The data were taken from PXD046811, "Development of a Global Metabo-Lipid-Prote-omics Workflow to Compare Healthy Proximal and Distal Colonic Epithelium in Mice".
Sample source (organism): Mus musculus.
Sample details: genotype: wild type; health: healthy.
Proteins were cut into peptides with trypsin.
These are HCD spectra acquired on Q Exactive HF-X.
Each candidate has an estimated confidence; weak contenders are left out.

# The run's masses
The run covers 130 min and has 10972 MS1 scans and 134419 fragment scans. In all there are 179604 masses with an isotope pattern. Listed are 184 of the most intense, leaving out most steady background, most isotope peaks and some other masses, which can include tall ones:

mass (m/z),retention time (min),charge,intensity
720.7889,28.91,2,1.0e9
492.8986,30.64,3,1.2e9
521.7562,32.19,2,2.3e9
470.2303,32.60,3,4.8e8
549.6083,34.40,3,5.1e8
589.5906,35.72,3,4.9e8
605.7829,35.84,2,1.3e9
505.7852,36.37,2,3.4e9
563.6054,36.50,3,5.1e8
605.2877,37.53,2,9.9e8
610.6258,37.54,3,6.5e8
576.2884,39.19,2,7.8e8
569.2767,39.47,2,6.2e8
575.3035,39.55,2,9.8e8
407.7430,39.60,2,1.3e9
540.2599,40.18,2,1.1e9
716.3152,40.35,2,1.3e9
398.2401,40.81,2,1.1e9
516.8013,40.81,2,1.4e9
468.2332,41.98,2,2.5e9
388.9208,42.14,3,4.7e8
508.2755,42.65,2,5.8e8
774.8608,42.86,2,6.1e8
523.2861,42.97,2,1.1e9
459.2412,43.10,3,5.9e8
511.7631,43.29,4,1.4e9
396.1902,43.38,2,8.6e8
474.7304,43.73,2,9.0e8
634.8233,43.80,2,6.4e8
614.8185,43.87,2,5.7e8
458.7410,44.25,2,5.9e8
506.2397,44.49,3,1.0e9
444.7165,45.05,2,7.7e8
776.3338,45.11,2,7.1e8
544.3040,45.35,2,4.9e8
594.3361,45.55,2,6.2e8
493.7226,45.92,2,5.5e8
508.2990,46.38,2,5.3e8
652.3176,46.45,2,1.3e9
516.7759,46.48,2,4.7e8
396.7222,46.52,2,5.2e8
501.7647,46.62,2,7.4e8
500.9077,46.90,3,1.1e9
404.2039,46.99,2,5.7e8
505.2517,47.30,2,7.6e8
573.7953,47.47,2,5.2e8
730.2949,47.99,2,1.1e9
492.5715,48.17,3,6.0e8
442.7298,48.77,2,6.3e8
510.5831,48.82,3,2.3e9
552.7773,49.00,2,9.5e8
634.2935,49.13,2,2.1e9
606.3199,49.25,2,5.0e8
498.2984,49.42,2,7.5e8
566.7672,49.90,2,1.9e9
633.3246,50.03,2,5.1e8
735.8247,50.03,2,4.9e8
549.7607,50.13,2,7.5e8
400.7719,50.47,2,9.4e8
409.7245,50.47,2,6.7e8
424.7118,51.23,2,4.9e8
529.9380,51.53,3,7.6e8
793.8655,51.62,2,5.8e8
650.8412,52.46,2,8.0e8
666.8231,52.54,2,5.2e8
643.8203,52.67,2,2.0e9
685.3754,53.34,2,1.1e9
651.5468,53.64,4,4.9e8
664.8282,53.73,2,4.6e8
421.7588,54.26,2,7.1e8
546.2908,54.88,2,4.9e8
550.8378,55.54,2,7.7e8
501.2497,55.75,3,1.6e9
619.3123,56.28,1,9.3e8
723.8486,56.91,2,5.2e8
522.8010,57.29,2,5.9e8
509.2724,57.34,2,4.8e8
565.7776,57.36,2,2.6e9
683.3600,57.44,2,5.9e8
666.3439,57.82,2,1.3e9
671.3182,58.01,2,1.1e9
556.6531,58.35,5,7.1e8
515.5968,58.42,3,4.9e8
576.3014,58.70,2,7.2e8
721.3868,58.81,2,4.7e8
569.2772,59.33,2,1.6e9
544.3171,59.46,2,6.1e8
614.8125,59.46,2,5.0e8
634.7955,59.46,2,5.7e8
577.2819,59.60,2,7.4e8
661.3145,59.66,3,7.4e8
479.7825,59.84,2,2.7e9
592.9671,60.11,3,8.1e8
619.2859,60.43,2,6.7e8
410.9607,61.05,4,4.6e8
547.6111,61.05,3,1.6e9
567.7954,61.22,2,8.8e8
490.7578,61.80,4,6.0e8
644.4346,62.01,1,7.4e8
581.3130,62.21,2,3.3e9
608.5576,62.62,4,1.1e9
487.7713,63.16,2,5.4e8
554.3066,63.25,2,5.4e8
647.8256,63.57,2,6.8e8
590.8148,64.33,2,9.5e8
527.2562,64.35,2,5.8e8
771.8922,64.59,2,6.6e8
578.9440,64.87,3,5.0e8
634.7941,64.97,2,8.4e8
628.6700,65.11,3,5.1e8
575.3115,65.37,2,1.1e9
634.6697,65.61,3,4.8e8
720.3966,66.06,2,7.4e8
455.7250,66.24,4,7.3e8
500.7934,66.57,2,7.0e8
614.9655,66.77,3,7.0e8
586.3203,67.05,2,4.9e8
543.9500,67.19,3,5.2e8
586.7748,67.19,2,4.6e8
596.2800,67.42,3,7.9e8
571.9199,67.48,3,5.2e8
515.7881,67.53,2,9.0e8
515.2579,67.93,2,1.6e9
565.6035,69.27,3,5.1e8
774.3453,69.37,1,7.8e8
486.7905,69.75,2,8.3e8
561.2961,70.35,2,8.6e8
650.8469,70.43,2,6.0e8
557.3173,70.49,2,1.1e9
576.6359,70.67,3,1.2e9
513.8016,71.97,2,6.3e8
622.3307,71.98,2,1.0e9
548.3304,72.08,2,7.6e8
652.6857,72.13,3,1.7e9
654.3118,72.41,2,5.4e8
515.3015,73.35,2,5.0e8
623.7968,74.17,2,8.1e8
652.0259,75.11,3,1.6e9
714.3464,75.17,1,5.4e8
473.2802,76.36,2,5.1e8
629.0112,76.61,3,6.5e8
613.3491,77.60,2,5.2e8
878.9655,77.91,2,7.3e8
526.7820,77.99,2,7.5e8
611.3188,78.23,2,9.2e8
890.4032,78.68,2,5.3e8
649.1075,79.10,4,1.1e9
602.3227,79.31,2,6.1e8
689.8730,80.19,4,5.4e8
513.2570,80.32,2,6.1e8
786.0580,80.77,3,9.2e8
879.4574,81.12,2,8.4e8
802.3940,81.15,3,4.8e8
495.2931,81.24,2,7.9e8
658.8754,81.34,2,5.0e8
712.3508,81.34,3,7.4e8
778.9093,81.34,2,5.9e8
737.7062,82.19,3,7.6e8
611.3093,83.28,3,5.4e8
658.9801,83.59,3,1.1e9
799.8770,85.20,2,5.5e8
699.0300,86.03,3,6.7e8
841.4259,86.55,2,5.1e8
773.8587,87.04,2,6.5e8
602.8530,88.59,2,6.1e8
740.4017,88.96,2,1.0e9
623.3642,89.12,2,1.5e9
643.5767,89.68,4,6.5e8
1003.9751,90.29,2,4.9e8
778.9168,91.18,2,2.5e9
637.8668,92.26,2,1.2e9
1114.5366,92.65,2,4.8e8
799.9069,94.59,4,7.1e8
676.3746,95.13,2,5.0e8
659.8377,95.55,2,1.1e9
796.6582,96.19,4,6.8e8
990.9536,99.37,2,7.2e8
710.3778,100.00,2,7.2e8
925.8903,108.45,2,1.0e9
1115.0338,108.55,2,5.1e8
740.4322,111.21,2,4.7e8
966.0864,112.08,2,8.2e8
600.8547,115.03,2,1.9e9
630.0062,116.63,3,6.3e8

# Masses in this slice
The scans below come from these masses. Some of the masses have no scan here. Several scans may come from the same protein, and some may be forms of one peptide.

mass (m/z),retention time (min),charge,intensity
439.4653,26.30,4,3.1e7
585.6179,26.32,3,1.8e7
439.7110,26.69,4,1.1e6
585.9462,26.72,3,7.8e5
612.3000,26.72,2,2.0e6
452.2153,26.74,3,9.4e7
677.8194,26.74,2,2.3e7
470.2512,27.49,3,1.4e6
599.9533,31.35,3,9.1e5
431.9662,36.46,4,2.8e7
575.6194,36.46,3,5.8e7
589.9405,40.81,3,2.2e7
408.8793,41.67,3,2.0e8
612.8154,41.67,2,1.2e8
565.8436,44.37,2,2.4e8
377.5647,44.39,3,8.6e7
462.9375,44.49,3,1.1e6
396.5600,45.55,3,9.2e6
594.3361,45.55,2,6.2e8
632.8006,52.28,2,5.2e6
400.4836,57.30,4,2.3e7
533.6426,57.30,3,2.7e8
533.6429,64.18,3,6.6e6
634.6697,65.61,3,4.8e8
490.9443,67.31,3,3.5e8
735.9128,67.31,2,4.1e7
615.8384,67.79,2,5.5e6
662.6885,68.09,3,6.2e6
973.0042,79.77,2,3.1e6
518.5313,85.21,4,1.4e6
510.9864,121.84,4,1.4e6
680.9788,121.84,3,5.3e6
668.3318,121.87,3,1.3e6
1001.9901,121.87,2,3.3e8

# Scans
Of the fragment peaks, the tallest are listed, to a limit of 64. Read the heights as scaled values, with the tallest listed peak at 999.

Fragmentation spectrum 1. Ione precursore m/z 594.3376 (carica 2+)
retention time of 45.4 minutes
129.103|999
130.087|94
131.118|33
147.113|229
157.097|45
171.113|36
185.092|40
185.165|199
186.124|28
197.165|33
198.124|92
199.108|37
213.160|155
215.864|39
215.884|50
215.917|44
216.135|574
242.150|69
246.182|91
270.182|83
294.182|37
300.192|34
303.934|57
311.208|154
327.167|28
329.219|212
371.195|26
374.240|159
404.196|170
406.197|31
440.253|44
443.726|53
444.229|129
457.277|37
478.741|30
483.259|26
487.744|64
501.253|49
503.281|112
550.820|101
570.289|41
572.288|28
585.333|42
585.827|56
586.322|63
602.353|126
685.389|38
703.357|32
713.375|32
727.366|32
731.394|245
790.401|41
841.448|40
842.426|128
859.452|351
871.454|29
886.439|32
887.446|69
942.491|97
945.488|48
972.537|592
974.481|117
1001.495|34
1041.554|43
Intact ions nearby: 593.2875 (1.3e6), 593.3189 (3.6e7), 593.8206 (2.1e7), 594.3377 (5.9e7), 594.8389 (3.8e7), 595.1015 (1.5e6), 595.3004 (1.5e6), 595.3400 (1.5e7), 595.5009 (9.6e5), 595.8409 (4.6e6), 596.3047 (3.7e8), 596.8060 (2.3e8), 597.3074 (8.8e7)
Putative peptide: SKLQEVEGAVK [confident]
Source protein: Myosin-11 (Myh11, O08638)
Assigned peaks:
129.10: y1-18
130.09: y1-17
147.11: y1
171.11: int AV
198.12: b2-18
199.11: b2-17
216.14: b2
242.15: int LQ
246.18: y2
300.19: y3-17
311.21: b3-18
329.22: b3
371.20: int LQE
374.24: y4
440.25: b4-17
457.28: b4
503.28: y5
550.82: y10(2+)
585.33: parent-18(2+)
585.83: parent-17(2+)
586.32: b5
602.35: y6
685.39: b6
731.39: y7
841.45: y8-18
842.43: y8-17
859.45: y8
871.45: b8
942.49: b9
972.54: y9
1041.55: b10

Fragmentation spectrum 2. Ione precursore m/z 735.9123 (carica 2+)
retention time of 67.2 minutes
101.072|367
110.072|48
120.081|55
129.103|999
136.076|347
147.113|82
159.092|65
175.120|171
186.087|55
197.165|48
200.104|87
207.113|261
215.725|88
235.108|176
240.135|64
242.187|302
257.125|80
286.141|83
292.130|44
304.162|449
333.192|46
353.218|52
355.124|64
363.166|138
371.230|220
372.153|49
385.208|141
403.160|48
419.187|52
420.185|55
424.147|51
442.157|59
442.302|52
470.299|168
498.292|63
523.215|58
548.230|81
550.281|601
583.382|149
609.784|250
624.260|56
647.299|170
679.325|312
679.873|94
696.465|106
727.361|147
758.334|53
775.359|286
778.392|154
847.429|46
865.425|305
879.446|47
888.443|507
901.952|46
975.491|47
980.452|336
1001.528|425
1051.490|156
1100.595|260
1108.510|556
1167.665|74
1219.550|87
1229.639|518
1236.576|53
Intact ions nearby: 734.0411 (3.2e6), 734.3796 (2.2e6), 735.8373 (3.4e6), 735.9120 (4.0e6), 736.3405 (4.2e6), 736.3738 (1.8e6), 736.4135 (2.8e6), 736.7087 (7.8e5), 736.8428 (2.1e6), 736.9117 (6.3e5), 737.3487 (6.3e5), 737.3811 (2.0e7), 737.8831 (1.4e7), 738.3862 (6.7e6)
Putative peptide: LKEVLLQVEDER [confident]
Source protein: Myosin-11 (Myh11, O08638)
Assigned peaks:
101.07: imm(Q)
175.12: y1
242.19: b2
304.16: y2
353.22: b3-18
371.23: b3
419.19: y3
442.30: a4
470.30: b4
548.23: y4
583.38: b5
647.30: y5
696.47: b6
758.33: y6-17
775.36: y6
888.44: y7
1001.53: y8
1100.60: y9
1167.67: b10
1229.64: y10

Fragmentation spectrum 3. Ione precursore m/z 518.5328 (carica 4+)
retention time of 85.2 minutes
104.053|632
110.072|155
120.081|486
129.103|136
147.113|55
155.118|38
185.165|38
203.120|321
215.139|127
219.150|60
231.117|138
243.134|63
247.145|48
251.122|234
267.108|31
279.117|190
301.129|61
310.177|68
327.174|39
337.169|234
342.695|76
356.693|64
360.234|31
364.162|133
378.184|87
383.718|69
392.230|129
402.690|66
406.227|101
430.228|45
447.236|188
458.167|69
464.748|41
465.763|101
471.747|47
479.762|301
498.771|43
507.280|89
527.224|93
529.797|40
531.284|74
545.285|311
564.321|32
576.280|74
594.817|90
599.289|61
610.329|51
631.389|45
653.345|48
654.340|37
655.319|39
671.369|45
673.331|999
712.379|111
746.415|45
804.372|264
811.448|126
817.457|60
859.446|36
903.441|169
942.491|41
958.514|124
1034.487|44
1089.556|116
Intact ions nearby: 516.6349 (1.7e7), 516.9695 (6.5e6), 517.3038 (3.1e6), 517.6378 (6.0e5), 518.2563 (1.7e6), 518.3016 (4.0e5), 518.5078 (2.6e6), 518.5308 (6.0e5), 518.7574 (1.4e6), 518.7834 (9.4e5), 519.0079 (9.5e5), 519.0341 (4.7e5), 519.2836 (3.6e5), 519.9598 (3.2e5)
Putative peptide: LEGDLKDLELQADSAIKGR [fairly confident]
Source protein: Myosin-11 (Myh11, O08638)
Assigned peaks:
215.14: a2
243.13: b2
360.23: y3
464.75: y9-17(2+)
529.80: y10(2+)
610.33: y17(3+)
631.39: y6
653.35: y18(3+)
654.34: b12-18(2+)
746.42: y7
817.46: y8

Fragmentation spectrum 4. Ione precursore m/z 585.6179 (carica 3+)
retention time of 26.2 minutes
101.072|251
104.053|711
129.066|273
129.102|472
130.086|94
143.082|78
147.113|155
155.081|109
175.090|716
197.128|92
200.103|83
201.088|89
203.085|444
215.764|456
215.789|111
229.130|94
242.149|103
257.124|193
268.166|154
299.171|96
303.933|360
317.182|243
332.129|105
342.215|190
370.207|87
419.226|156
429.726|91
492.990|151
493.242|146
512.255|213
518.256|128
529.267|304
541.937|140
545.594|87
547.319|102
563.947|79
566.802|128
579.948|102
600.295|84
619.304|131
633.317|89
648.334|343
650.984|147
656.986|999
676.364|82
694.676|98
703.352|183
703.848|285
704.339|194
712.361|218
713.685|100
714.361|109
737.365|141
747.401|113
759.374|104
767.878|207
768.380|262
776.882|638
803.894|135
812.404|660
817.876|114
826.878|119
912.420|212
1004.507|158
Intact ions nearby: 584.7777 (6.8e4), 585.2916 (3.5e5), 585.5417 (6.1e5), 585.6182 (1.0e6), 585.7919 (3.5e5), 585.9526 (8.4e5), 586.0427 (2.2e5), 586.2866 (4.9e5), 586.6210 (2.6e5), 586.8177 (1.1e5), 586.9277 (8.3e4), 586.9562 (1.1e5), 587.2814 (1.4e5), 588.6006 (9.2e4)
Putative peptide: MAEQYKEQAEKGNTK [confident]
Source protein: Myosin-11 (Myh11, O08638)
Assigned peaks:
101.07: imm(Q)
104.05: imm(M)
129.10: y1-18
130.09: y1-17
147.11: y1
175.09: a2
200.10: int QA
201.09: int AE
203.09: b2
332.13: b3
419.23: y4
429.73: y8-17(2+)
518.26: y13(3+)
541.94: y14(3+)
547.32: y5
566.80: y10(2+)
579.95: parent-17(3+)
648.33: y11(2+)
676.36: y6
703.35: y12-18(2+)
703.85: y12-17(2+)
712.36: y12(2+)
747.40: y7
767.88: y13-18(2+)
768.38: y13-17(2+)
776.88: y13(2+)
803.89: y14-17(2+)
812.40: y14(2+)
1004.51: y9

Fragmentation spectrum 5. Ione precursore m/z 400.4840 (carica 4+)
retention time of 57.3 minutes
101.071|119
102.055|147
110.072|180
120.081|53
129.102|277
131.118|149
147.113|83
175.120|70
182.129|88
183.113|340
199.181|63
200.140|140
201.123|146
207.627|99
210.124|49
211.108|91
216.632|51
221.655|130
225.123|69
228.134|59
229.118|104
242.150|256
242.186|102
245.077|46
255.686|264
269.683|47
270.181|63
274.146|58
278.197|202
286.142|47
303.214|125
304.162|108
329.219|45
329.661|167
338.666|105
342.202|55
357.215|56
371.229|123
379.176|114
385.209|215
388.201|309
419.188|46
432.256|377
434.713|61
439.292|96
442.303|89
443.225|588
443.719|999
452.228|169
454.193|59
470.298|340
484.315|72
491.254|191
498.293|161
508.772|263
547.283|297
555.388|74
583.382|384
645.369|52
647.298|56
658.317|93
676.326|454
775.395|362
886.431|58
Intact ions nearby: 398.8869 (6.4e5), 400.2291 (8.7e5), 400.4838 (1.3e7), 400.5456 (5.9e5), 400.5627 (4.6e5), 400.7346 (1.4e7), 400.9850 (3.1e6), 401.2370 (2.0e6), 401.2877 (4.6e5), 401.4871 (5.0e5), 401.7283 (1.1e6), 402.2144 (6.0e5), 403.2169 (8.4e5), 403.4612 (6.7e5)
Against scan 2, this peptide measures about 128.10 Da heavier. Recurring here: that scan's b2, b3, b4 and b5. Moved by the same mass: that scan's y1 to 303.21 (y2 here), y2 to 432.26 (y3 here), y3 to 547.28 (y4 here), y4 to 676.33 (y5 here), y5 to 775.40 (y6 here).
Putative peptide: LKEVLLQVEDERK [confident]
Source protein: Myosin-11 (Myh11, O08638)
Assigned peaks:
101.07: imm(Q)
102.06: imm(E)
129.10: y1-18
147.11: y1
200.14: int QV-28
201.12: int EV-28
207.63: y3-18(2+)
211.11: int EV-18
216.63: y3(2+)
228.13: int QV
229.12: int EV
242.15: int LQ
242.19: b2
245.08: int ED
274.15: y4(2+)
303.21: y2
329.66: y5-18(2+)
338.67: y5(2+)
342.20: int EVL
357.22: int KEV
371.23: b3
388.20: y6(2+)
432.26: y3
442.30: a4
443.23: y7-18(2+)
443.72: y7-17(2+)
452.23: y7(2+)
470.30: b4
508.77: y8(2+)
547.28: y4
555.39: a5
583.38: b5
658.32: y5-18
676.33: y5
775.40: y6
886.43: y7-17

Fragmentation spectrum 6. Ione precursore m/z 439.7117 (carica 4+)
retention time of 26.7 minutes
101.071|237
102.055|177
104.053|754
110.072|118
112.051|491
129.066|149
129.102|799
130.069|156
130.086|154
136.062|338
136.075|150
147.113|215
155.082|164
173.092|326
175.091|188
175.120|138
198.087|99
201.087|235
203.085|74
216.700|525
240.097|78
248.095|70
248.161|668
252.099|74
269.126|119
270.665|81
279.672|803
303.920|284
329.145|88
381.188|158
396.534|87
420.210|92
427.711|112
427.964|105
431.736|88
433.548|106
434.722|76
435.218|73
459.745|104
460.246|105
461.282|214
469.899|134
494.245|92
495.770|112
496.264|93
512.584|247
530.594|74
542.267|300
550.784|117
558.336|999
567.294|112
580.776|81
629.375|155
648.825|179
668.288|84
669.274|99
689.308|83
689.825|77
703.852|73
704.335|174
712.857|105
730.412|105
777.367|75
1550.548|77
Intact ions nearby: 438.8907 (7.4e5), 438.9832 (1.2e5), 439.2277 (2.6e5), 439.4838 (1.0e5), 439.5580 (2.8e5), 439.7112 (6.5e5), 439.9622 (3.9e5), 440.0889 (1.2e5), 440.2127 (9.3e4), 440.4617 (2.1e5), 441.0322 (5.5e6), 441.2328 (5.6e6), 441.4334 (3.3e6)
Against scan 4, the neutral mass is about 0.99 Da heavier. The peaks in common include scan 4's b2 and y1. Shifted by that mass, divided by the ion's charge: that scan's y4 to 420.21, y10(2+) to 567.29, y11(2+) to 648.83, y12(2+) to 712.86, y14(3+) to 542.27.
Putative peptide: MAEQYKEQAEKGN[Deamidated]TK [confident]
Source protein: Myosin-11 (Myh11, O08638)
Assigned peaks:
101.07: imm(Q)
102.06: imm(E)
104.05: imm(M)
129.10: y1-18
130.09: y1-17
136.08: imm(Y)
147.11: y1
173.09: y3-18(2+)
175.09: a2
203.09: b2
248.16: y2
329.15: int AEQ
420.21: y4
494.25: y9-18(2+)
542.27: y14(3+)
567.29: y10(2+)
648.83: y11(2+)
703.85: y12-18(2+)
704.34: y12-17(2+)
712.86: y12(2+)

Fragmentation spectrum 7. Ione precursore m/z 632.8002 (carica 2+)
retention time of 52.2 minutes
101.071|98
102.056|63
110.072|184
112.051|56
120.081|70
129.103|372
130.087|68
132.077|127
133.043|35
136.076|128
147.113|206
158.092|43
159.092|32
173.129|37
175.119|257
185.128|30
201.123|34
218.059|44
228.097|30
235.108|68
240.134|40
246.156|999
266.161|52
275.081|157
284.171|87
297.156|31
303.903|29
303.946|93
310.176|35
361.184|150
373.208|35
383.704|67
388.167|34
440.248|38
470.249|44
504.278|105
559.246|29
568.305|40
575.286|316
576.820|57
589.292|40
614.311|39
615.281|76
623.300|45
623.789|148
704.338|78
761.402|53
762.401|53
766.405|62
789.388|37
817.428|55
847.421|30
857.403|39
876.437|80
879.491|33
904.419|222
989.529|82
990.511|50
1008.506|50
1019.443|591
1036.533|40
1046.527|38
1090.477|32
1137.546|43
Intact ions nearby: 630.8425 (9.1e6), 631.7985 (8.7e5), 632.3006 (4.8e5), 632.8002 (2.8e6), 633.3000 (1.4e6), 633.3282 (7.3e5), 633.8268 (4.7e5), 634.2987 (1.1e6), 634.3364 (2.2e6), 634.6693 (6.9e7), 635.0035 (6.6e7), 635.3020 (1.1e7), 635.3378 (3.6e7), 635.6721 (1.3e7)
Putative peptide: DFQRELDDAR [confident]
Source protein: Myosin-11 (Myh11, O08638)
Assigned peaks:
101.07: imm(Q)
102.06: imm(E)
120.08: imm(F)
158.09: y1-17
175.12: y1
235.11: a2
246.16: y2
361.18: y3
575.29: y9(2+)
589.29: y5
623.79: parent-18(2+)
789.39: b6
857.40: y7-17
904.42: b7
1019.44: b8
1090.48: b9

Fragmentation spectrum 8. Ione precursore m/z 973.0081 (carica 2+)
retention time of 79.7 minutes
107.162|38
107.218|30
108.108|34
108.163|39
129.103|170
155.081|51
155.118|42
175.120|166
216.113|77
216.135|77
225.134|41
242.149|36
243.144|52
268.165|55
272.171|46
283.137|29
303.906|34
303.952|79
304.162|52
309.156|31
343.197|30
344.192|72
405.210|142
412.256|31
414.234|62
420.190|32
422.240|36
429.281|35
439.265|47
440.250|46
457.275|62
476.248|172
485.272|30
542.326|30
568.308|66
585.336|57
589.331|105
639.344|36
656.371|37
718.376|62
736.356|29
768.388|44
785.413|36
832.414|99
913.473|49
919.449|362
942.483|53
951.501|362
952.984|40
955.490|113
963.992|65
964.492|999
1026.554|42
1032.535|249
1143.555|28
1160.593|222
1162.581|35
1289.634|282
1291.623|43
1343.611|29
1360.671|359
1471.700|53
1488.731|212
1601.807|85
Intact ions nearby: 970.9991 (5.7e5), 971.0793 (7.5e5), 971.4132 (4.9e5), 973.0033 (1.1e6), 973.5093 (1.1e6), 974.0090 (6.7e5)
Putative peptide: [Carbamyl]-KATLQAEQLSNELATER [leaning]; alternatively K[Carbamyl]ATLQAEQLSNELATER [doubtful]
Source protein: Myosin-11 (Myh11, O08638)
Assigned peaks (best match):
175.12: y1
225.13: b2-18
242.15: int LQ
243.14: b2
304.16: y2
343.20: int TLQ
344.19: b3
405.21: y3
414.23: int ATLQ
429.28: a4
439.27: b4-18
440.25: b4-17
457.28: b4
476.25: y4
568.31: b5-17
585.34: b5
589.33: y5
639.34: b6-17
656.37: b6
718.38: y6
736.36: y13-17(2+)
768.39: b7-17
785.41: b7
832.41: y7
913.47: b8
919.45: y8
963.99: parent-18(2+)
964.49: parent-17(2+)
1026.55: b9
1032.54: y9
1143.56: y10-17
1160.59: y10
1289.63: y11
1360.67: y12
1471.70: y13-17
1488.73: y13
1601.81: y14

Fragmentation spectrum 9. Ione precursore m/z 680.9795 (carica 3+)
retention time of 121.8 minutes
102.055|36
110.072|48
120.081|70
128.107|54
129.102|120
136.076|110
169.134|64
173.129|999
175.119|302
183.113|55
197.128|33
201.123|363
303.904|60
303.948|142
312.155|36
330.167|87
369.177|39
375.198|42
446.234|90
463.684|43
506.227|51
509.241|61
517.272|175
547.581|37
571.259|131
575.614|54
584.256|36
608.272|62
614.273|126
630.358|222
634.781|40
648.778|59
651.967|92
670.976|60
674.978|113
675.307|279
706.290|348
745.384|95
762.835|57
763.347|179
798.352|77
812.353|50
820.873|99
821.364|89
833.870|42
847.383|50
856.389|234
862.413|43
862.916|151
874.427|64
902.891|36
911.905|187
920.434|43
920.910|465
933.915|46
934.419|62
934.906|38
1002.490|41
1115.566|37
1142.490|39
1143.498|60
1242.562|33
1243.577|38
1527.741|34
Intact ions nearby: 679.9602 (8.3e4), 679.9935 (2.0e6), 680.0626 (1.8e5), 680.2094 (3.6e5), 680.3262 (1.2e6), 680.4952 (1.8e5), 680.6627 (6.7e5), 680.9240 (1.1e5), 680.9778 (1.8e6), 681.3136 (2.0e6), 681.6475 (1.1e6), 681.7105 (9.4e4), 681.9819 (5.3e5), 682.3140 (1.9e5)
Putative peptide: SLEADLMQLQEDLAAAER plus a calcium ion in place of two protons (+37.947 Da), site not determined [fairly confident]
Source protein: Myosin-11 (Myh11, O08638)
Assigned peaks:
102.06: imm(E)
173.13: a2
175.12: y1
183.11: b2-18
201.12: b2
312.16: b3-18
330.17: b3
375.20: y3
446.23: y4
517.27: y5
571.26: y15(3+)
614.27: y16(3+)
630.36: y6
651.97: y17(3+)
674.98: parent-18(3+)
675.31: parent-17(3+)
745.38: y7
812.35: y14-17(2+)
820.87: y14(2+)
847.38: y15-18(2+)
856.39: y15(2+)
874.43: y8
911.91: y16-18(2+)
920.91: y16(2+)
1002.49: y9
1115.57: y10

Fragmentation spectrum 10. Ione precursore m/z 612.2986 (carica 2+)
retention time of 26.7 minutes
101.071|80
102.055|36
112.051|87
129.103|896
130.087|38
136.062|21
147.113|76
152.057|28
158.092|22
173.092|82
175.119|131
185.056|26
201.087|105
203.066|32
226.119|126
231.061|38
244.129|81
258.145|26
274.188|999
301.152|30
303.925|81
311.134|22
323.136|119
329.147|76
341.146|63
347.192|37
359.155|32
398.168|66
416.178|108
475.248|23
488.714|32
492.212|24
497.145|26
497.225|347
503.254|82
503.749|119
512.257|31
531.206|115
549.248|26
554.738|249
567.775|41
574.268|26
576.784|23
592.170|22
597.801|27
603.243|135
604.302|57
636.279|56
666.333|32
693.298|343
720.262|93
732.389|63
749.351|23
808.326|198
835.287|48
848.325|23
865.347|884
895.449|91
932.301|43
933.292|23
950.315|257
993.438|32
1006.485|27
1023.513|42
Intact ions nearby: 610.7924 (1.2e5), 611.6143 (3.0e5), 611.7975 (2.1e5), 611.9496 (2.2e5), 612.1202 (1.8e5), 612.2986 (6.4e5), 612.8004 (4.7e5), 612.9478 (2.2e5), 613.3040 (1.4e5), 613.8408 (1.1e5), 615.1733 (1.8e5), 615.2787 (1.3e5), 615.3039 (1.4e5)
Putative peptide: AEQYKEQAEK [confident]
Source protein: Myosin-11 (Myh11, O08638)
Assigned peaks:
101.07: imm(Q)
102.06: imm(E)
129.10: y1-18
130.09: y1-17
147.11: y1
173.09: a2
201.09: b2
258.15: y2-18
301.15: a3
311.13: b3-18
329.15: b3
347.19: y3
475.25: y4
492.21: b4
503.25: y8-18(2+)
503.75: y8-17(2+)
512.26: y8(2+)
567.78: y9-18(2+)
576.78: y9(2+)
604.30: y5
732.39: y6
749.35: b6
895.45: y7
1006.49: y8-17
1023.51: y8

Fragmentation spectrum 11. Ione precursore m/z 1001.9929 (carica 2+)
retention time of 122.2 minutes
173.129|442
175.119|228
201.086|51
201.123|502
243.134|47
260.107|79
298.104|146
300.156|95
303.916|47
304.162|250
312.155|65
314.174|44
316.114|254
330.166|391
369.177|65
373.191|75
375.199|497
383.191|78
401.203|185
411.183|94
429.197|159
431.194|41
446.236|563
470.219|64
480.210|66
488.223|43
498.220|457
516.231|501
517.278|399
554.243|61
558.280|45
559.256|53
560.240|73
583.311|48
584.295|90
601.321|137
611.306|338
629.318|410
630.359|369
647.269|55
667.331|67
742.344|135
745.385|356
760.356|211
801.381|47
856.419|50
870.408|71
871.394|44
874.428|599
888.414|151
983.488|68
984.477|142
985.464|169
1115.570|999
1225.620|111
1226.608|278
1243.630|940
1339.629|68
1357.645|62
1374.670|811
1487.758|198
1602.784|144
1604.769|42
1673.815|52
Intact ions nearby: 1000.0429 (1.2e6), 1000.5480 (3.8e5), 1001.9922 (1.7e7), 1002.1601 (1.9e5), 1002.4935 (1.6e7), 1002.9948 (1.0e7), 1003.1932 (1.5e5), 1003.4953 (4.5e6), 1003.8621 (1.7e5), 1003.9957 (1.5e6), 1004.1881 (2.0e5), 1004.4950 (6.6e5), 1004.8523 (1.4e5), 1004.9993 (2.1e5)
Relative to scan 9, this peptide measures about 37.95 Da lighter. The peaks in common include scan 9's y1, y3, y4, y5, y6, y7, y8 and y10.
Putative peptide: SLEADLMQLQEDLAAAER [confident]
Source protein: Myosin-11 (Myh11, O08638)
Assigned peaks:
173.13: a2
175.12: y1
201.09: int EA
201.12: b2
243.13: int LE
260.11: int MQ
298.10: int EAD-18
300.16: int ADL
304.16: y2
312.16: b3-18
314.17: int LEA
316.11: int EAD
330.17: b3
373.19: int LMQ
375.20: y3
383.19: b4-18
401.20: b4
429.20: int LEAD
431.19: int ADLM
446.24: y4
498.22: b5-18
516.23: b5
517.28: y5
601.32: a6
611.31: b6-18
629.32: b6
630.36: y6
742.34: b7-18
745.39: y7
760.36: b7
856.42: y8-18
870.41: b8-18
871.39: b8-17
874.43: y8
888.41: b8
983.49: b9-18
984.48: b9-17
985.46: y9-17
1115.57: y10
1225.62: y11-18
1226.61: y11-17
1243.63: y11
1357.65: y12-17
1374.67: y12
1487.76: y13
1602.78: y14
1673.82: y15

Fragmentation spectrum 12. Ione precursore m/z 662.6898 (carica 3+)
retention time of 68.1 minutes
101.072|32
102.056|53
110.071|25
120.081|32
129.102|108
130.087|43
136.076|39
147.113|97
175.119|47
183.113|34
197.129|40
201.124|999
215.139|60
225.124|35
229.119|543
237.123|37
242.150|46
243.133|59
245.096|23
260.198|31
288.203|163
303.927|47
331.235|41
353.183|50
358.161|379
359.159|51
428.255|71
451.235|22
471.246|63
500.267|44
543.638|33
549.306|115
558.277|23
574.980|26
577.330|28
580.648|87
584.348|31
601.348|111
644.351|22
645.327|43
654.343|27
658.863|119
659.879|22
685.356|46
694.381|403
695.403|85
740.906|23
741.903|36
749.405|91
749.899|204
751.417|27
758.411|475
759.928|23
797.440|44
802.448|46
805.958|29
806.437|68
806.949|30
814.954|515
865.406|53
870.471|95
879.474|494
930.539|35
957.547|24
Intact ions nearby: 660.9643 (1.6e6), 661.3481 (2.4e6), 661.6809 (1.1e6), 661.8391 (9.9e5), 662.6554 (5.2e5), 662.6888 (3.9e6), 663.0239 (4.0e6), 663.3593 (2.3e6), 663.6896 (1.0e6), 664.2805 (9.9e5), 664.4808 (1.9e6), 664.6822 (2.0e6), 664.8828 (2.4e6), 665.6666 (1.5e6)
Putative peptide: DLELQADSAIKGREEAIK [confident]
Source protein: Myosin-11 (Myh11, O08638)
Assigned peaks:
101.07: imm(Q)
102.06: imm(E)
129.10: y1-18
130.09: y1-17
147.11: y1
201.12: a2
215.14: int LE-28
225.12: int LE-18
229.12: b2
242.15: int LQ
243.13: int LE
260.20: y2
331.24: y3
358.16: b3
471.25: b4
543.64: y15(3+)
601.35: y11(2+)
658.86: y12(2+)
694.38: y13(2+)
749.41: y14-18(2+)
749.90: y14-17(2+)
758.41: y14(2+)
802.45: y7
806.44: y15-17(2+)
814.95: y15(2+)
870.47: y16-18(2+)
879.47: y16(2+)
930.54: y8

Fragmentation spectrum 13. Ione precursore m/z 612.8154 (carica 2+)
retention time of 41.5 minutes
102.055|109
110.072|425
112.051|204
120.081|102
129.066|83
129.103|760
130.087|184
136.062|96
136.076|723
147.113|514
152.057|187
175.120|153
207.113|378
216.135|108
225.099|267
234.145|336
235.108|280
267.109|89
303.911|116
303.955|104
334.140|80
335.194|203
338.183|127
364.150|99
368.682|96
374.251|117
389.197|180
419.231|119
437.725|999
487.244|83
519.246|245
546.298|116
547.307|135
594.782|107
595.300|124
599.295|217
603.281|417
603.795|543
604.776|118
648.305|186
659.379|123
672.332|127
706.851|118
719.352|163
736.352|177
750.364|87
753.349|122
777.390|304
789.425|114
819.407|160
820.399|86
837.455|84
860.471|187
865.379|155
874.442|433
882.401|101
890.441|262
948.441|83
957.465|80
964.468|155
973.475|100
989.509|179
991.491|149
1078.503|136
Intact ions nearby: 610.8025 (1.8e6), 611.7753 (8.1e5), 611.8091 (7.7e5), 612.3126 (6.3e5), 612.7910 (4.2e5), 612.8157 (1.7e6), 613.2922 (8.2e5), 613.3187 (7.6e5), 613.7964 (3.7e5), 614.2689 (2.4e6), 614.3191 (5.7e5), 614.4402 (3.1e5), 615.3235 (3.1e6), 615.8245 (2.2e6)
Putative peptide: ASRDEIFATSK [confident]
Source protein: Myosin-11 (Myh11, O08638)
Assigned peaks:
102.06: imm(E)
120.08: imm(F)
129.10: y1-18
130.09: y1-17
147.11: y1
216.14: y2-18
234.15: y2
335.19: y3
487.24: b9-18(2+)
672.33: b6
819.41: b7
890.44: b8
973.48: b9-18
991.49: b9

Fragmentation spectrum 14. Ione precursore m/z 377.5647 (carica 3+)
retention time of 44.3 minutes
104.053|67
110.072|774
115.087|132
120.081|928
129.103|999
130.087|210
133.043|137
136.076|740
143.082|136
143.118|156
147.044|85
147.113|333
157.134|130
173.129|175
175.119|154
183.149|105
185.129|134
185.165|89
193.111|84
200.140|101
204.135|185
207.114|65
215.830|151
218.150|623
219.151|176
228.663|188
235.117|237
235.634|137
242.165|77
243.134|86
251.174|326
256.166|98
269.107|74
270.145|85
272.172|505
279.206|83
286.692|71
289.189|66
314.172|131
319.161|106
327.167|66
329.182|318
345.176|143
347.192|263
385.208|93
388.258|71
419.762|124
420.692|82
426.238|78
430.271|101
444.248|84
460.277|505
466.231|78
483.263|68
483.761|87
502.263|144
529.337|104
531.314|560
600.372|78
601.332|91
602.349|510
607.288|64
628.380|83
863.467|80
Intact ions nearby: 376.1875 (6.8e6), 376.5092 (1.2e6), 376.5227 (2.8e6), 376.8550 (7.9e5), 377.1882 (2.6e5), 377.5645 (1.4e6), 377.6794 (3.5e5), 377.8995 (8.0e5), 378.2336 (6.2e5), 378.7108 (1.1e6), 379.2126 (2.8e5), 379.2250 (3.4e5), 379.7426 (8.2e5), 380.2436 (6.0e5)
Putative peptide: LKSTVAALEAK [confident]
Source protein: Myosin-11 (Myh11, O08638)
Assigned peaks:
129.10: y1-18
130.09: y1-17
147.11: y1
200.14: y2-18
218.15: y2
256.17: b5-18(2+)
314.17: int ALE
329.18: y3-18
347.19: y3
385.21: int AALE
430.27: b4
460.28: y4
529.34: b5
531.31: y5
600.37: b6
602.35: y6

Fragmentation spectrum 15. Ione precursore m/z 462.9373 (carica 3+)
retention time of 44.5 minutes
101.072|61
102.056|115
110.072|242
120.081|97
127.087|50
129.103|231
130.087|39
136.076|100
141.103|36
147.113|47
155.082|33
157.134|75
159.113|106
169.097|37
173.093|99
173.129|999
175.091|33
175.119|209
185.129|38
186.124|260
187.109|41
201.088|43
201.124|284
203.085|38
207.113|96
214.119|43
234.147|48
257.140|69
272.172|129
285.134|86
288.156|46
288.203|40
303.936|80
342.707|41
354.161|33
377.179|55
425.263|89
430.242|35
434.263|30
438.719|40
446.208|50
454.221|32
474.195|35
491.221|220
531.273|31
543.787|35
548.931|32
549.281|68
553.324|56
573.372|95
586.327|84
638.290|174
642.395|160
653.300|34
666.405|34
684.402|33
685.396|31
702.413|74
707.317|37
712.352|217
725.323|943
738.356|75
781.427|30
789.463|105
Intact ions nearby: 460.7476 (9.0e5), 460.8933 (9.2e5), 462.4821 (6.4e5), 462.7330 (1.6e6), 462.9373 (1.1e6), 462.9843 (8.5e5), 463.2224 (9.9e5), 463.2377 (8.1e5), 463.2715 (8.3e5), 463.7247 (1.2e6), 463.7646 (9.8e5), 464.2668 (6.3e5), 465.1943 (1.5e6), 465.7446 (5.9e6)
Relative to scan 1, the neutral mass is about 199.13 Da heavier. Shared peaks include scan 1's b5, b6 and y1. Moved by the same mass: that scan's y4 to 573.37 (y6 here), y5 to 702.41 (y7 here).
Putative peptide: SKLQEVEGAVKAK [fairly confident]
Source protein: Myosin-11 (Myh11, O08638)
Assigned peaks:
101.07: imm(Q)
102.06: imm(E)
129.10: y1-18
130.09: y1-17
147.11: y1
201.12: y2-17
342.71: y7-18(2+)
573.37: y6
586.33: b5
684.40: y7-18
685.40: b6
702.41: y7

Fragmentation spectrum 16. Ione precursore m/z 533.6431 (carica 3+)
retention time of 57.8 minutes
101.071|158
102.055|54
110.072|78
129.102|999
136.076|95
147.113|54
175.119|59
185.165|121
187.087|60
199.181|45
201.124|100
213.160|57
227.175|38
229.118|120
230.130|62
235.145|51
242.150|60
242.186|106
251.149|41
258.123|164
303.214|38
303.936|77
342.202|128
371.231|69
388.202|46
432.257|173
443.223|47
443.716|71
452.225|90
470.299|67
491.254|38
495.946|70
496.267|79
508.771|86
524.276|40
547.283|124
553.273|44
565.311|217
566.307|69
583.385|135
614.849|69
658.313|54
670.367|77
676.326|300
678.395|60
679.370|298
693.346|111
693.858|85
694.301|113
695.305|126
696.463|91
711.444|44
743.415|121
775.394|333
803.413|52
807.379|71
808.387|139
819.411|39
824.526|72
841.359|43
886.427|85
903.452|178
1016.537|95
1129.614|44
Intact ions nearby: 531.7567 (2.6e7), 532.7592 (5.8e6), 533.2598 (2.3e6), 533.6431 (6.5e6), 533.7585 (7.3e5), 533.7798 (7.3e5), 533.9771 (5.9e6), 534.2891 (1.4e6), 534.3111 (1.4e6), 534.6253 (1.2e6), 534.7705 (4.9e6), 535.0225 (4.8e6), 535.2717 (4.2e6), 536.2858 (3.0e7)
The same neutral mass as scan 5, at another charge and at about the same time. Recurring here: that scan's y2, y3, y4, y5, y6, y6(2+), y7(2+) and y8(2+).
Putative peptide: LKEVLLQVEDERK [confident]
Source protein: Myosin-11 (Myh11, O08638)
Assigned peaks:
101.07: imm(Q)
102.06: imm(E)
129.10: y1-18
147.11: y1
185.17: int VL-28
199.18: int LL-28
201.12: int EV-28
213.16: int VL
227.18: int LL
229.12: int EV
242.15: int LQ
242.19: b2
303.21: y2
342.20: int EVL
371.23: b3
388.20: y6(2+)
432.26: y3
443.22: y7-18(2+)
443.72: y7-17(2+)
452.23: y7(2+)
470.30: b4
495.95: y12(3+)
508.77: y8(2+)
547.28: y4
565.31: y9(2+)
583.39: b5
614.85: y10(2+)
658.31: y5-18
670.37: y11-18(2+)
676.33: y5
679.37: y11(2+)
696.46: b6
743.42: y12(2+)
775.39: y6
824.53: b7
886.43: y7-17
903.45: y7
1016.54: y8
1129.61: y9

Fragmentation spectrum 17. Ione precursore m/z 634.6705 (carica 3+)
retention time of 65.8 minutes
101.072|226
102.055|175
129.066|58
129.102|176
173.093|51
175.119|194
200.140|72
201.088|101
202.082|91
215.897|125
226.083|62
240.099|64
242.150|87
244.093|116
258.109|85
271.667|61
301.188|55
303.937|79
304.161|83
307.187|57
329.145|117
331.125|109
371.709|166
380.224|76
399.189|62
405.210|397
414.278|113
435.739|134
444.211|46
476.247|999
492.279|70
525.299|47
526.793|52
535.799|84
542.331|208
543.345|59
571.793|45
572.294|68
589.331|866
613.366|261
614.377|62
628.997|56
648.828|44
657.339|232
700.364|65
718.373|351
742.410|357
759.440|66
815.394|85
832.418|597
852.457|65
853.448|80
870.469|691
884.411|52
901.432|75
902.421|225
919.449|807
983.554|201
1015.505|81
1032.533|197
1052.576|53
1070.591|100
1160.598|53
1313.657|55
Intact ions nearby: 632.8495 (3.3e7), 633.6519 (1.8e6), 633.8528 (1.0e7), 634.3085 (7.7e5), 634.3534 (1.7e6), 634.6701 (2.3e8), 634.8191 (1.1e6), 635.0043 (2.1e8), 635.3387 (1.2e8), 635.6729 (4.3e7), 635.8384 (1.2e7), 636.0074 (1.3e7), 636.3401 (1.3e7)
Putative peptide: KATLQAEQLSNELATER [confident]
Source protein: Myosin-11 (Myh11, O08638)
Assigned peaks:
101.07: imm(Q)
102.06: imm(E)
173.09: int AT
175.12: y1
200.14: b2
201.09: int AE
202.08: int SN
226.08: int NE-18
240.10: int EQ-18
242.15: int LQ
244.09: int NE
258.11: int EQ
271.67: b5(2+)
301.19: b3
304.16: y2
307.19: b6(2+)
329.15: int QAE
331.13: int SNE
371.71: b7(2+)
405.21: y3
435.74: b8(2+)
444.21: int LSNE
476.25: y4
492.28: b9(2+)
525.30: b5-17
526.79: b10-18(2+)
535.80: b10(2+)
542.33: b5
571.79: y10-18(2+)
589.33: y5
613.37: b6
629.00: parent-17(3+)
648.83: b12-17(2+)
657.34: b12(2+)
700.36: y6-18
718.37: y6
742.41: b7
815.39: y7-17
832.42: y7
852.46: b8-18
853.45: b8-17
870.47: b8
901.43: y8-18
902.42: y8-17
919.45: y8
983.55: b9
1015.51: y9-17
1032.53: y9
1052.58: b10-18
1070.59: b10
1160.60: y10

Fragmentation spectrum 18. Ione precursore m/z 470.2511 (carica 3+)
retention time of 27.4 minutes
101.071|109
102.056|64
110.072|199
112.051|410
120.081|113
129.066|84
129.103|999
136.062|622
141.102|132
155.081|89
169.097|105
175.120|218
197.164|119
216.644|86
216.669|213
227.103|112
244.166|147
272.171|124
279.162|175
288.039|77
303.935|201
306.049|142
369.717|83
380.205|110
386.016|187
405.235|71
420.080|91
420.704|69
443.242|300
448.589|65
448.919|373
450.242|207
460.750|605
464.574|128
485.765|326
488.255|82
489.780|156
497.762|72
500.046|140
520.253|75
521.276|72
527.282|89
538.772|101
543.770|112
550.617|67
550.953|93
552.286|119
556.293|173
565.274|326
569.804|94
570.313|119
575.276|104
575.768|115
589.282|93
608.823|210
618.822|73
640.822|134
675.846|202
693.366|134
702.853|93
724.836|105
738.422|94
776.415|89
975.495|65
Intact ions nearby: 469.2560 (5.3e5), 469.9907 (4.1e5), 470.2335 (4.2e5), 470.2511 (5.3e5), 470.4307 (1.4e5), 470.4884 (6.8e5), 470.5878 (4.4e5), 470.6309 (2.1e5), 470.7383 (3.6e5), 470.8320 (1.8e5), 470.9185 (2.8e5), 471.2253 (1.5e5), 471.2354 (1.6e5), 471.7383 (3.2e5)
Putative peptide: KLQAQM[Oxidation]KDFQR [confident]
Source protein: Myosin-11 (Myh11, O08638)
Assigned peaks:
101.07: imm(Q)
120.08: imm(F)
175.12: y1
420.70: y6(2+)
448.92: parent-64(3+)
450.24: y3
464.57: parent-17(3+)
488.26: y8-64(2+)
520.25: y8(2+)
565.27: y4
575.28: y9-18(2+)
575.77: y9-17(2+)
608.82: y10-64(2+)
640.82: y10(2+)
693.37: y5
975.50: y8-64

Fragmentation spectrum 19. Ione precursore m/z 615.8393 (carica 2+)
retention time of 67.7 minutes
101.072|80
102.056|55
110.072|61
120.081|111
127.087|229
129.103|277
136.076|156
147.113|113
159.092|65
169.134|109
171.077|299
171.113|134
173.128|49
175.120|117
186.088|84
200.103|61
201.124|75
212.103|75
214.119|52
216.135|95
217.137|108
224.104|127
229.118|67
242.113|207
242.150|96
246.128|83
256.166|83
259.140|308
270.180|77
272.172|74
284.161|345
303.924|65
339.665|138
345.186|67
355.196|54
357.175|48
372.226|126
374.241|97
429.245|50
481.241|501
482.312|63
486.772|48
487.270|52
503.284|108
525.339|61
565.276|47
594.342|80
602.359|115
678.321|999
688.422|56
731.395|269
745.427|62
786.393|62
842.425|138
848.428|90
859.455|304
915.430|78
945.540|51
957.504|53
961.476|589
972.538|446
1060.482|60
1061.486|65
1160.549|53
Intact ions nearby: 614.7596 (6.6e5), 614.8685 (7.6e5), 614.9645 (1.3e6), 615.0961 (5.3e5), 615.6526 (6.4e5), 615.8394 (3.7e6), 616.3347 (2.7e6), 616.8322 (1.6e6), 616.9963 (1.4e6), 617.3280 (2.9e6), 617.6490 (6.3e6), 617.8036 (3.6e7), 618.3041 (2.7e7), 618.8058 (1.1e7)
Relative to scan 1, this peptide measures about 43.00 Da heavier. Shared peaks include scan 1's y1, y4, y5, y7, y8 and y9. Moved by the same mass: scan 1's b2 to 259.14, b3 to 372.23.
Putative peptide: SK[Carbamyl]LQEVEGAVK [fairly confident]
Source protein: Myosin-11 (Myh11, O08638)
Assigned peaks:
101.07: imm(Q)
102.06: imm(E)
129.10: y1-18
147.11: y1
242.11: b2-17
259.14: b2
355.20: b3-17
357.18: int QEV
372.23: b3
374.24: y4
486.77: y9(2+)
487.27: y9(2+) 13C
503.28: y5
731.40: y7
842.43: y8-17
859.46: y8
972.54: y9

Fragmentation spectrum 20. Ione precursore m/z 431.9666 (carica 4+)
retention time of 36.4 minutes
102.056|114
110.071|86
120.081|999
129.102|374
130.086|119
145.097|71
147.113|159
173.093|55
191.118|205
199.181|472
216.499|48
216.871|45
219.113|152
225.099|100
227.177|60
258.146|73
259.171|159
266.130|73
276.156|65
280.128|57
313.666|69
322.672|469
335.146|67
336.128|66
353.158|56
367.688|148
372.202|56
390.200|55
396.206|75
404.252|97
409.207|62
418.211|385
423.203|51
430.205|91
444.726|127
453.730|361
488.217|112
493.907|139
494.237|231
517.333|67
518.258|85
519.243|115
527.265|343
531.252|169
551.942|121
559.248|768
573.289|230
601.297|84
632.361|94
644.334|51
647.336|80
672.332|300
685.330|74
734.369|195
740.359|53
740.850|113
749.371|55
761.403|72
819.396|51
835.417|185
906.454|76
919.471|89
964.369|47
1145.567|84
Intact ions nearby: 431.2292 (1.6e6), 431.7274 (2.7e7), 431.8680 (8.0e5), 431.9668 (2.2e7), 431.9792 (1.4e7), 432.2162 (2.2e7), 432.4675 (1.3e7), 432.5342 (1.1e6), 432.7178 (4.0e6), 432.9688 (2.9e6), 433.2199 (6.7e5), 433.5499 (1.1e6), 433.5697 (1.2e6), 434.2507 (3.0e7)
Compared with scan 13, the neutral mass is about 500.22 Da heavier. Recurring here: scan 13's b6, b7 and y1. Shifted by that mass: scan 13's y2 to 734.37 (y6 here), y3 to 835.42 (y7 here).
Putative peptide: ASRDEIFATSKENEK [confident]
Source protein: Myosin-11 (Myh11, O08638)
Assigned peaks:
102.06: imm(E)
120.08: imm(F)
129.10: y1-18
130.09: y1-17
145.10: int AT-28
147.11: y1
173.09: int AT
191.12: int FA-28
219.11: int FA
258.15: y2-18
276.16: y2
280.13: b5(2+)
367.69: y6(2+)
390.20: y3
409.21: y7-18(2+)
418.21: y7(2+)
430.21: b4
444.73: y8-18(2+)
453.73: y8(2+)
518.26: y9-18(2+)
519.24: y4
527.27: y9(2+)
531.25: b10-17(2+)
551.94: y14(3+)
559.25: b5
644.33: a6
647.34: y5
672.33: b6
734.37: y6
819.40: b7
835.42: y7
906.45: y8

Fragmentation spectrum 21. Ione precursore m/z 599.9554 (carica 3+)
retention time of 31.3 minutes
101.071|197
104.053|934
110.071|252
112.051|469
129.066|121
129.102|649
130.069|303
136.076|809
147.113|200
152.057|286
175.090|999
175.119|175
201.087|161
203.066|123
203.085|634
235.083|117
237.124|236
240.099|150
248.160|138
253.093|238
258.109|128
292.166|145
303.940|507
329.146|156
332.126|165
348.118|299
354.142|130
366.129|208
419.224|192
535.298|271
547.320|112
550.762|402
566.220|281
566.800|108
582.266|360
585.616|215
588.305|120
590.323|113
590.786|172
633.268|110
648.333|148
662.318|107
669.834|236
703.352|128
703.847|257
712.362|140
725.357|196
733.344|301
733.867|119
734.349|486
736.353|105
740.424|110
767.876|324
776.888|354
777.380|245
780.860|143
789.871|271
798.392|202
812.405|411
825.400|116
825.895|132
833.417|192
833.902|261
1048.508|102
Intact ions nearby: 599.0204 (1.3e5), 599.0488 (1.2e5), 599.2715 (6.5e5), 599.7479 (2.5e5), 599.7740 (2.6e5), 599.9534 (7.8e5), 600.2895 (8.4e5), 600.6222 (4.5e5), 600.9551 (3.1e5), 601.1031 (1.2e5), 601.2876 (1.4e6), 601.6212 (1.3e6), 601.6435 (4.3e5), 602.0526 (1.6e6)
Compared with scan 4, this peptide measures about 43.01 Da heavier. Shared peaks include that scan's b2, b3, y1, y4 and y5. Moved by the same mass, divided by the ion's charge: scan 4's y10(2+) to 588.31, y11(2+) to 669.83, y12(2+) to 733.87, y13(2+) to 798.39, y14(2+) to 833.90.
Putative peptide: MAEQYK[Carbamyl]EQAEKGNTK [tentative]; alternatively MAEQYKEQAEK[Carbamyl]GNTK [doubtful]
Source protein: Myosin-11 (Myh11, O08638)
Assigned peaks (best match):
101.07: imm(Q)
104.05: imm(M)
129.10: y1-18
136.08: imm(Y)
147.11: y1
175.09: a2
203.09: b2
248.16: y2
329.15: int AEQ
332.13: b3
419.22: y4
547.32: y5
588.31: y10(2+)
669.83: y11(2+)
725.36: y12-17(2+)
733.87: y12(2+)
789.87: y13-17(2+)
798.39: y13(2+)
825.40: y14-17(2+)
825.90: y14-17(2+) 13C
833.90: y14(2+)

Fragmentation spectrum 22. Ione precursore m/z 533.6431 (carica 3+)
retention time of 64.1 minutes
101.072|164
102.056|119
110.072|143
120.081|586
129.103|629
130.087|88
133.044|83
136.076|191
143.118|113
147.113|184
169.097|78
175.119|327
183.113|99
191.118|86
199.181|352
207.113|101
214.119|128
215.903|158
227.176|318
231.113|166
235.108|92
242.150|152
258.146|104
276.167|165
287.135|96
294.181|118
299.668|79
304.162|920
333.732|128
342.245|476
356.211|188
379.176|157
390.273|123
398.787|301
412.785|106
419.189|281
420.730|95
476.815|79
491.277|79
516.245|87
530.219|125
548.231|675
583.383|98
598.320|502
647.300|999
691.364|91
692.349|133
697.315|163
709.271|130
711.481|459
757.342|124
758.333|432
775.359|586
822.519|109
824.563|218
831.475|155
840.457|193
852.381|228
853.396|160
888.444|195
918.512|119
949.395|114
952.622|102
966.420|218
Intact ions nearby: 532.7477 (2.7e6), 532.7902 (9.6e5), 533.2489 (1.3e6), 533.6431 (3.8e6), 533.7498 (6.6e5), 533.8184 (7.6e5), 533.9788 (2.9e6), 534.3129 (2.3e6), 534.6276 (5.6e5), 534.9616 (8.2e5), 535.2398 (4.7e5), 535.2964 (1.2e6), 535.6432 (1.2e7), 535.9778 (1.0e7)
Against scan 2, this peptide measures about 128.10 Da heavier. The peaks in common include scan 2's y1, y2, y3, y4, y5, y6 and y7. Moved by the same mass: scan 2's b5 to 711.48 (b6 here), b6 to 824.56 (b7 here).
Putative peptide: KLKEVLLQVEDER [confident]
Source protein: Myosin-11 (Myh11, O08638)
Assigned peaks:
101.07: imm(Q)
102.06: imm(E)
175.12: y1
199.18: int LL-28
227.18: int LL
242.15: int LQ
258.15: int KE
287.14: y2-17
304.16: y2
379.18: y6-18(2+)
412.79: b7(2+)
419.19: y3
476.82: b8(2+)
530.22: y4-18
548.23: y4
647.30: y5
711.48: b6
757.34: y6-18
758.33: y6-17
775.36: y6
824.56: b7
888.44: y7
952.62: b8

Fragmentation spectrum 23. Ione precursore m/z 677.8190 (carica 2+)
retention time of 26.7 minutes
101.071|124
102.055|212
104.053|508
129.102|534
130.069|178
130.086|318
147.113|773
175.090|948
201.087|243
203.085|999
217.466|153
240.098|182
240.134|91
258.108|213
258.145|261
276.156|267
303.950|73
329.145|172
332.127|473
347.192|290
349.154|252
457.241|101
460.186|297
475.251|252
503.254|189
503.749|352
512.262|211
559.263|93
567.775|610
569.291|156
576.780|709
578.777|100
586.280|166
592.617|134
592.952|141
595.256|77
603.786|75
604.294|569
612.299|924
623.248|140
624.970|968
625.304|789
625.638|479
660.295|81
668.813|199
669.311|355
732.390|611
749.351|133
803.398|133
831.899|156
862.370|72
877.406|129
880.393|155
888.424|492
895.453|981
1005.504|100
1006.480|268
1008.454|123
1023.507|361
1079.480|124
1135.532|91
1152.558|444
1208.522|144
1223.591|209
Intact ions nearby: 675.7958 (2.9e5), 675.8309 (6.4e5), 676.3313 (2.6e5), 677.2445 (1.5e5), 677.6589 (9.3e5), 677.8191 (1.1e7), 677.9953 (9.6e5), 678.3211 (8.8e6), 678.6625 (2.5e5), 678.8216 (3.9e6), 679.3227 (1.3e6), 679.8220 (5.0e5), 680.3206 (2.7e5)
Against scan 10, this peptide measures about 131.04 Da heavier. The two peak together, so the shorter may have broken off the longer in the ion source. Shared peaks include scan 10's y3, y4, y5, y6, y7, y8, y8(2+) and y9(2+). Moved by the same mass: that scan's b2 to 332.13 (b3 here), b3 to 460.19 (b4 here), b4 to 623.25 (b5 here), b6 to 880.39 (b7 here).
Putative peptide: MAEQYKEQAEK [confident]
Source protein: Myosin-11 (Myh11, O08638)
Assigned peaks:
101.07: imm(Q)
102.06: imm(E)
104.05: imm(M)
129.10: y1-18
130.09: y1-17
147.11: y1
175.09: a2
201.09: int AE
203.09: b2
240.10: int EQ-18
258.11: int EQ
258.15: y2-18
276.16: y2
329.15: int AEQ
332.13: b3
347.19: y3
457.24: y4-18
460.19: b4
475.25: y4
503.25: y8-18(2+)
503.75: y8-17(2+)
512.26: y8(2+)
567.78: y9-18(2+)
576.78: y9(2+)
586.28: y5-18
595.26: a5
603.79: y10-17(2+)
604.29: y5
612.30: y10(2+)
623.25: b5
668.81: parent-18(2+)
669.31: parent-17(2+)
732.39: y6
862.37: b7-18
880.39: b7
895.45: y7
1005.50: y8-18
1006.48: y8-17
1008.45: b8
1023.51: y8
1079.48: b9
1135.53: y9-17
1152.56: y9
1208.52: b10
1223.59: y10

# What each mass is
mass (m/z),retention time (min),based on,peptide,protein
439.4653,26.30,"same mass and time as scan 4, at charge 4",MAEQYKEQAEKGNTK,Myh11
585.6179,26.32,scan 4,MAEQYKEQAEKGNTK,Myh11
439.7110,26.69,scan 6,MAEQYKEQAEKGN[Deamidated]TK,Myh11
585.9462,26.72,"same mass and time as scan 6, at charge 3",MAEQYKEQAEKGN[Deamidated]TK,Myh11
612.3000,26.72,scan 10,AEQYKEQAEK,Myh11
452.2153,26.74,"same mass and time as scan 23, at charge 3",MAEQYKEQAEK,Myh11
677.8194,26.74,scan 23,MAEQYKEQAEK,Myh11
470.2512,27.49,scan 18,KLQAQM[Oxidation]KDFQR,Myh11
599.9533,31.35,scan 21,MAEQYK[Carbamyl]EQAEKGNTK (site uncertain),Myh11
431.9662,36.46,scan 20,ASRDEIFATSKENEK,Myh11
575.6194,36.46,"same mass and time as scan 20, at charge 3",ASRDEIFATSKENEK,Myh11
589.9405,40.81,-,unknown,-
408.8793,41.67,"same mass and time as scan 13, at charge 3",ASRDEIFATSK,Myh11
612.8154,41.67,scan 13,ASRDEIFATSK,Myh11
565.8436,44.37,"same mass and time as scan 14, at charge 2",LKSTVAALEAK,Myh11
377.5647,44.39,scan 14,LKSTVAALEAK,Myh11
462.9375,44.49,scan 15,SKLQEVEGAVKAK,Myh11
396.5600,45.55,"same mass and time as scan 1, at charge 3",SKLQEVEGAVK,Myh11
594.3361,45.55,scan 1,SKLQEVEGAVK,Myh11
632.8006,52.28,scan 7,DFQRELDDAR,Myh11
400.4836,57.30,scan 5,LKEVLLQVEDERK,Myh11
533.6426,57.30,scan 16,LKEVLLQVEDERK,Myh11
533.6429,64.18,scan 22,KLKEVLLQVEDER,Myh11
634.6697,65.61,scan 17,KATLQAEQLSNELATER,Myh11
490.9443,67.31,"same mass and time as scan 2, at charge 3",LKEVLLQVEDER,Myh11
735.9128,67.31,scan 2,LKEVLLQVEDER,Myh11
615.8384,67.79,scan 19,SK[Carbamyl]LQEVEGAVK,Myh11
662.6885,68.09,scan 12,DLELQADSAIKGREEAIK,Myh11
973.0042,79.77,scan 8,[Carbamyl]-KATLQAEQLSNELATER (site uncertain),Myh11
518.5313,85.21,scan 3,LEGDLKDLELQADSAIKGR,Myh11
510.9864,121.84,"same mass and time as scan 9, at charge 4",SLEADLMQLQEDLAAAER + a calcium ion in place of two protons (+37.947 Da) (site open),Myh11
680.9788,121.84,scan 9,SLEADLMQLQEDLAAAER + a calcium ion in place of two protons (+37.947 Da) (site open),Myh11
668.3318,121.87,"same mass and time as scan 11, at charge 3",SLEADLMQLQEDLAAAER,Myh11
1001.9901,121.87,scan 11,SLEADLMQLQEDLAAAER,Myh11

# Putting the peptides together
- Scans 1, 2, 3, 4, 5, 6, 7, 8, 9, 10, 11, 12, 13, 14, 15, 16, 17, 18, 19, 20, 21, 22 and 23: 17 peptides of Myosin-11 (Myh11, O08638). These scans cover residues 1622-1645, 1649-1680, 1684-1701, 1761-1777, 1799-1822 and 1850-1878 of its 1972 residues.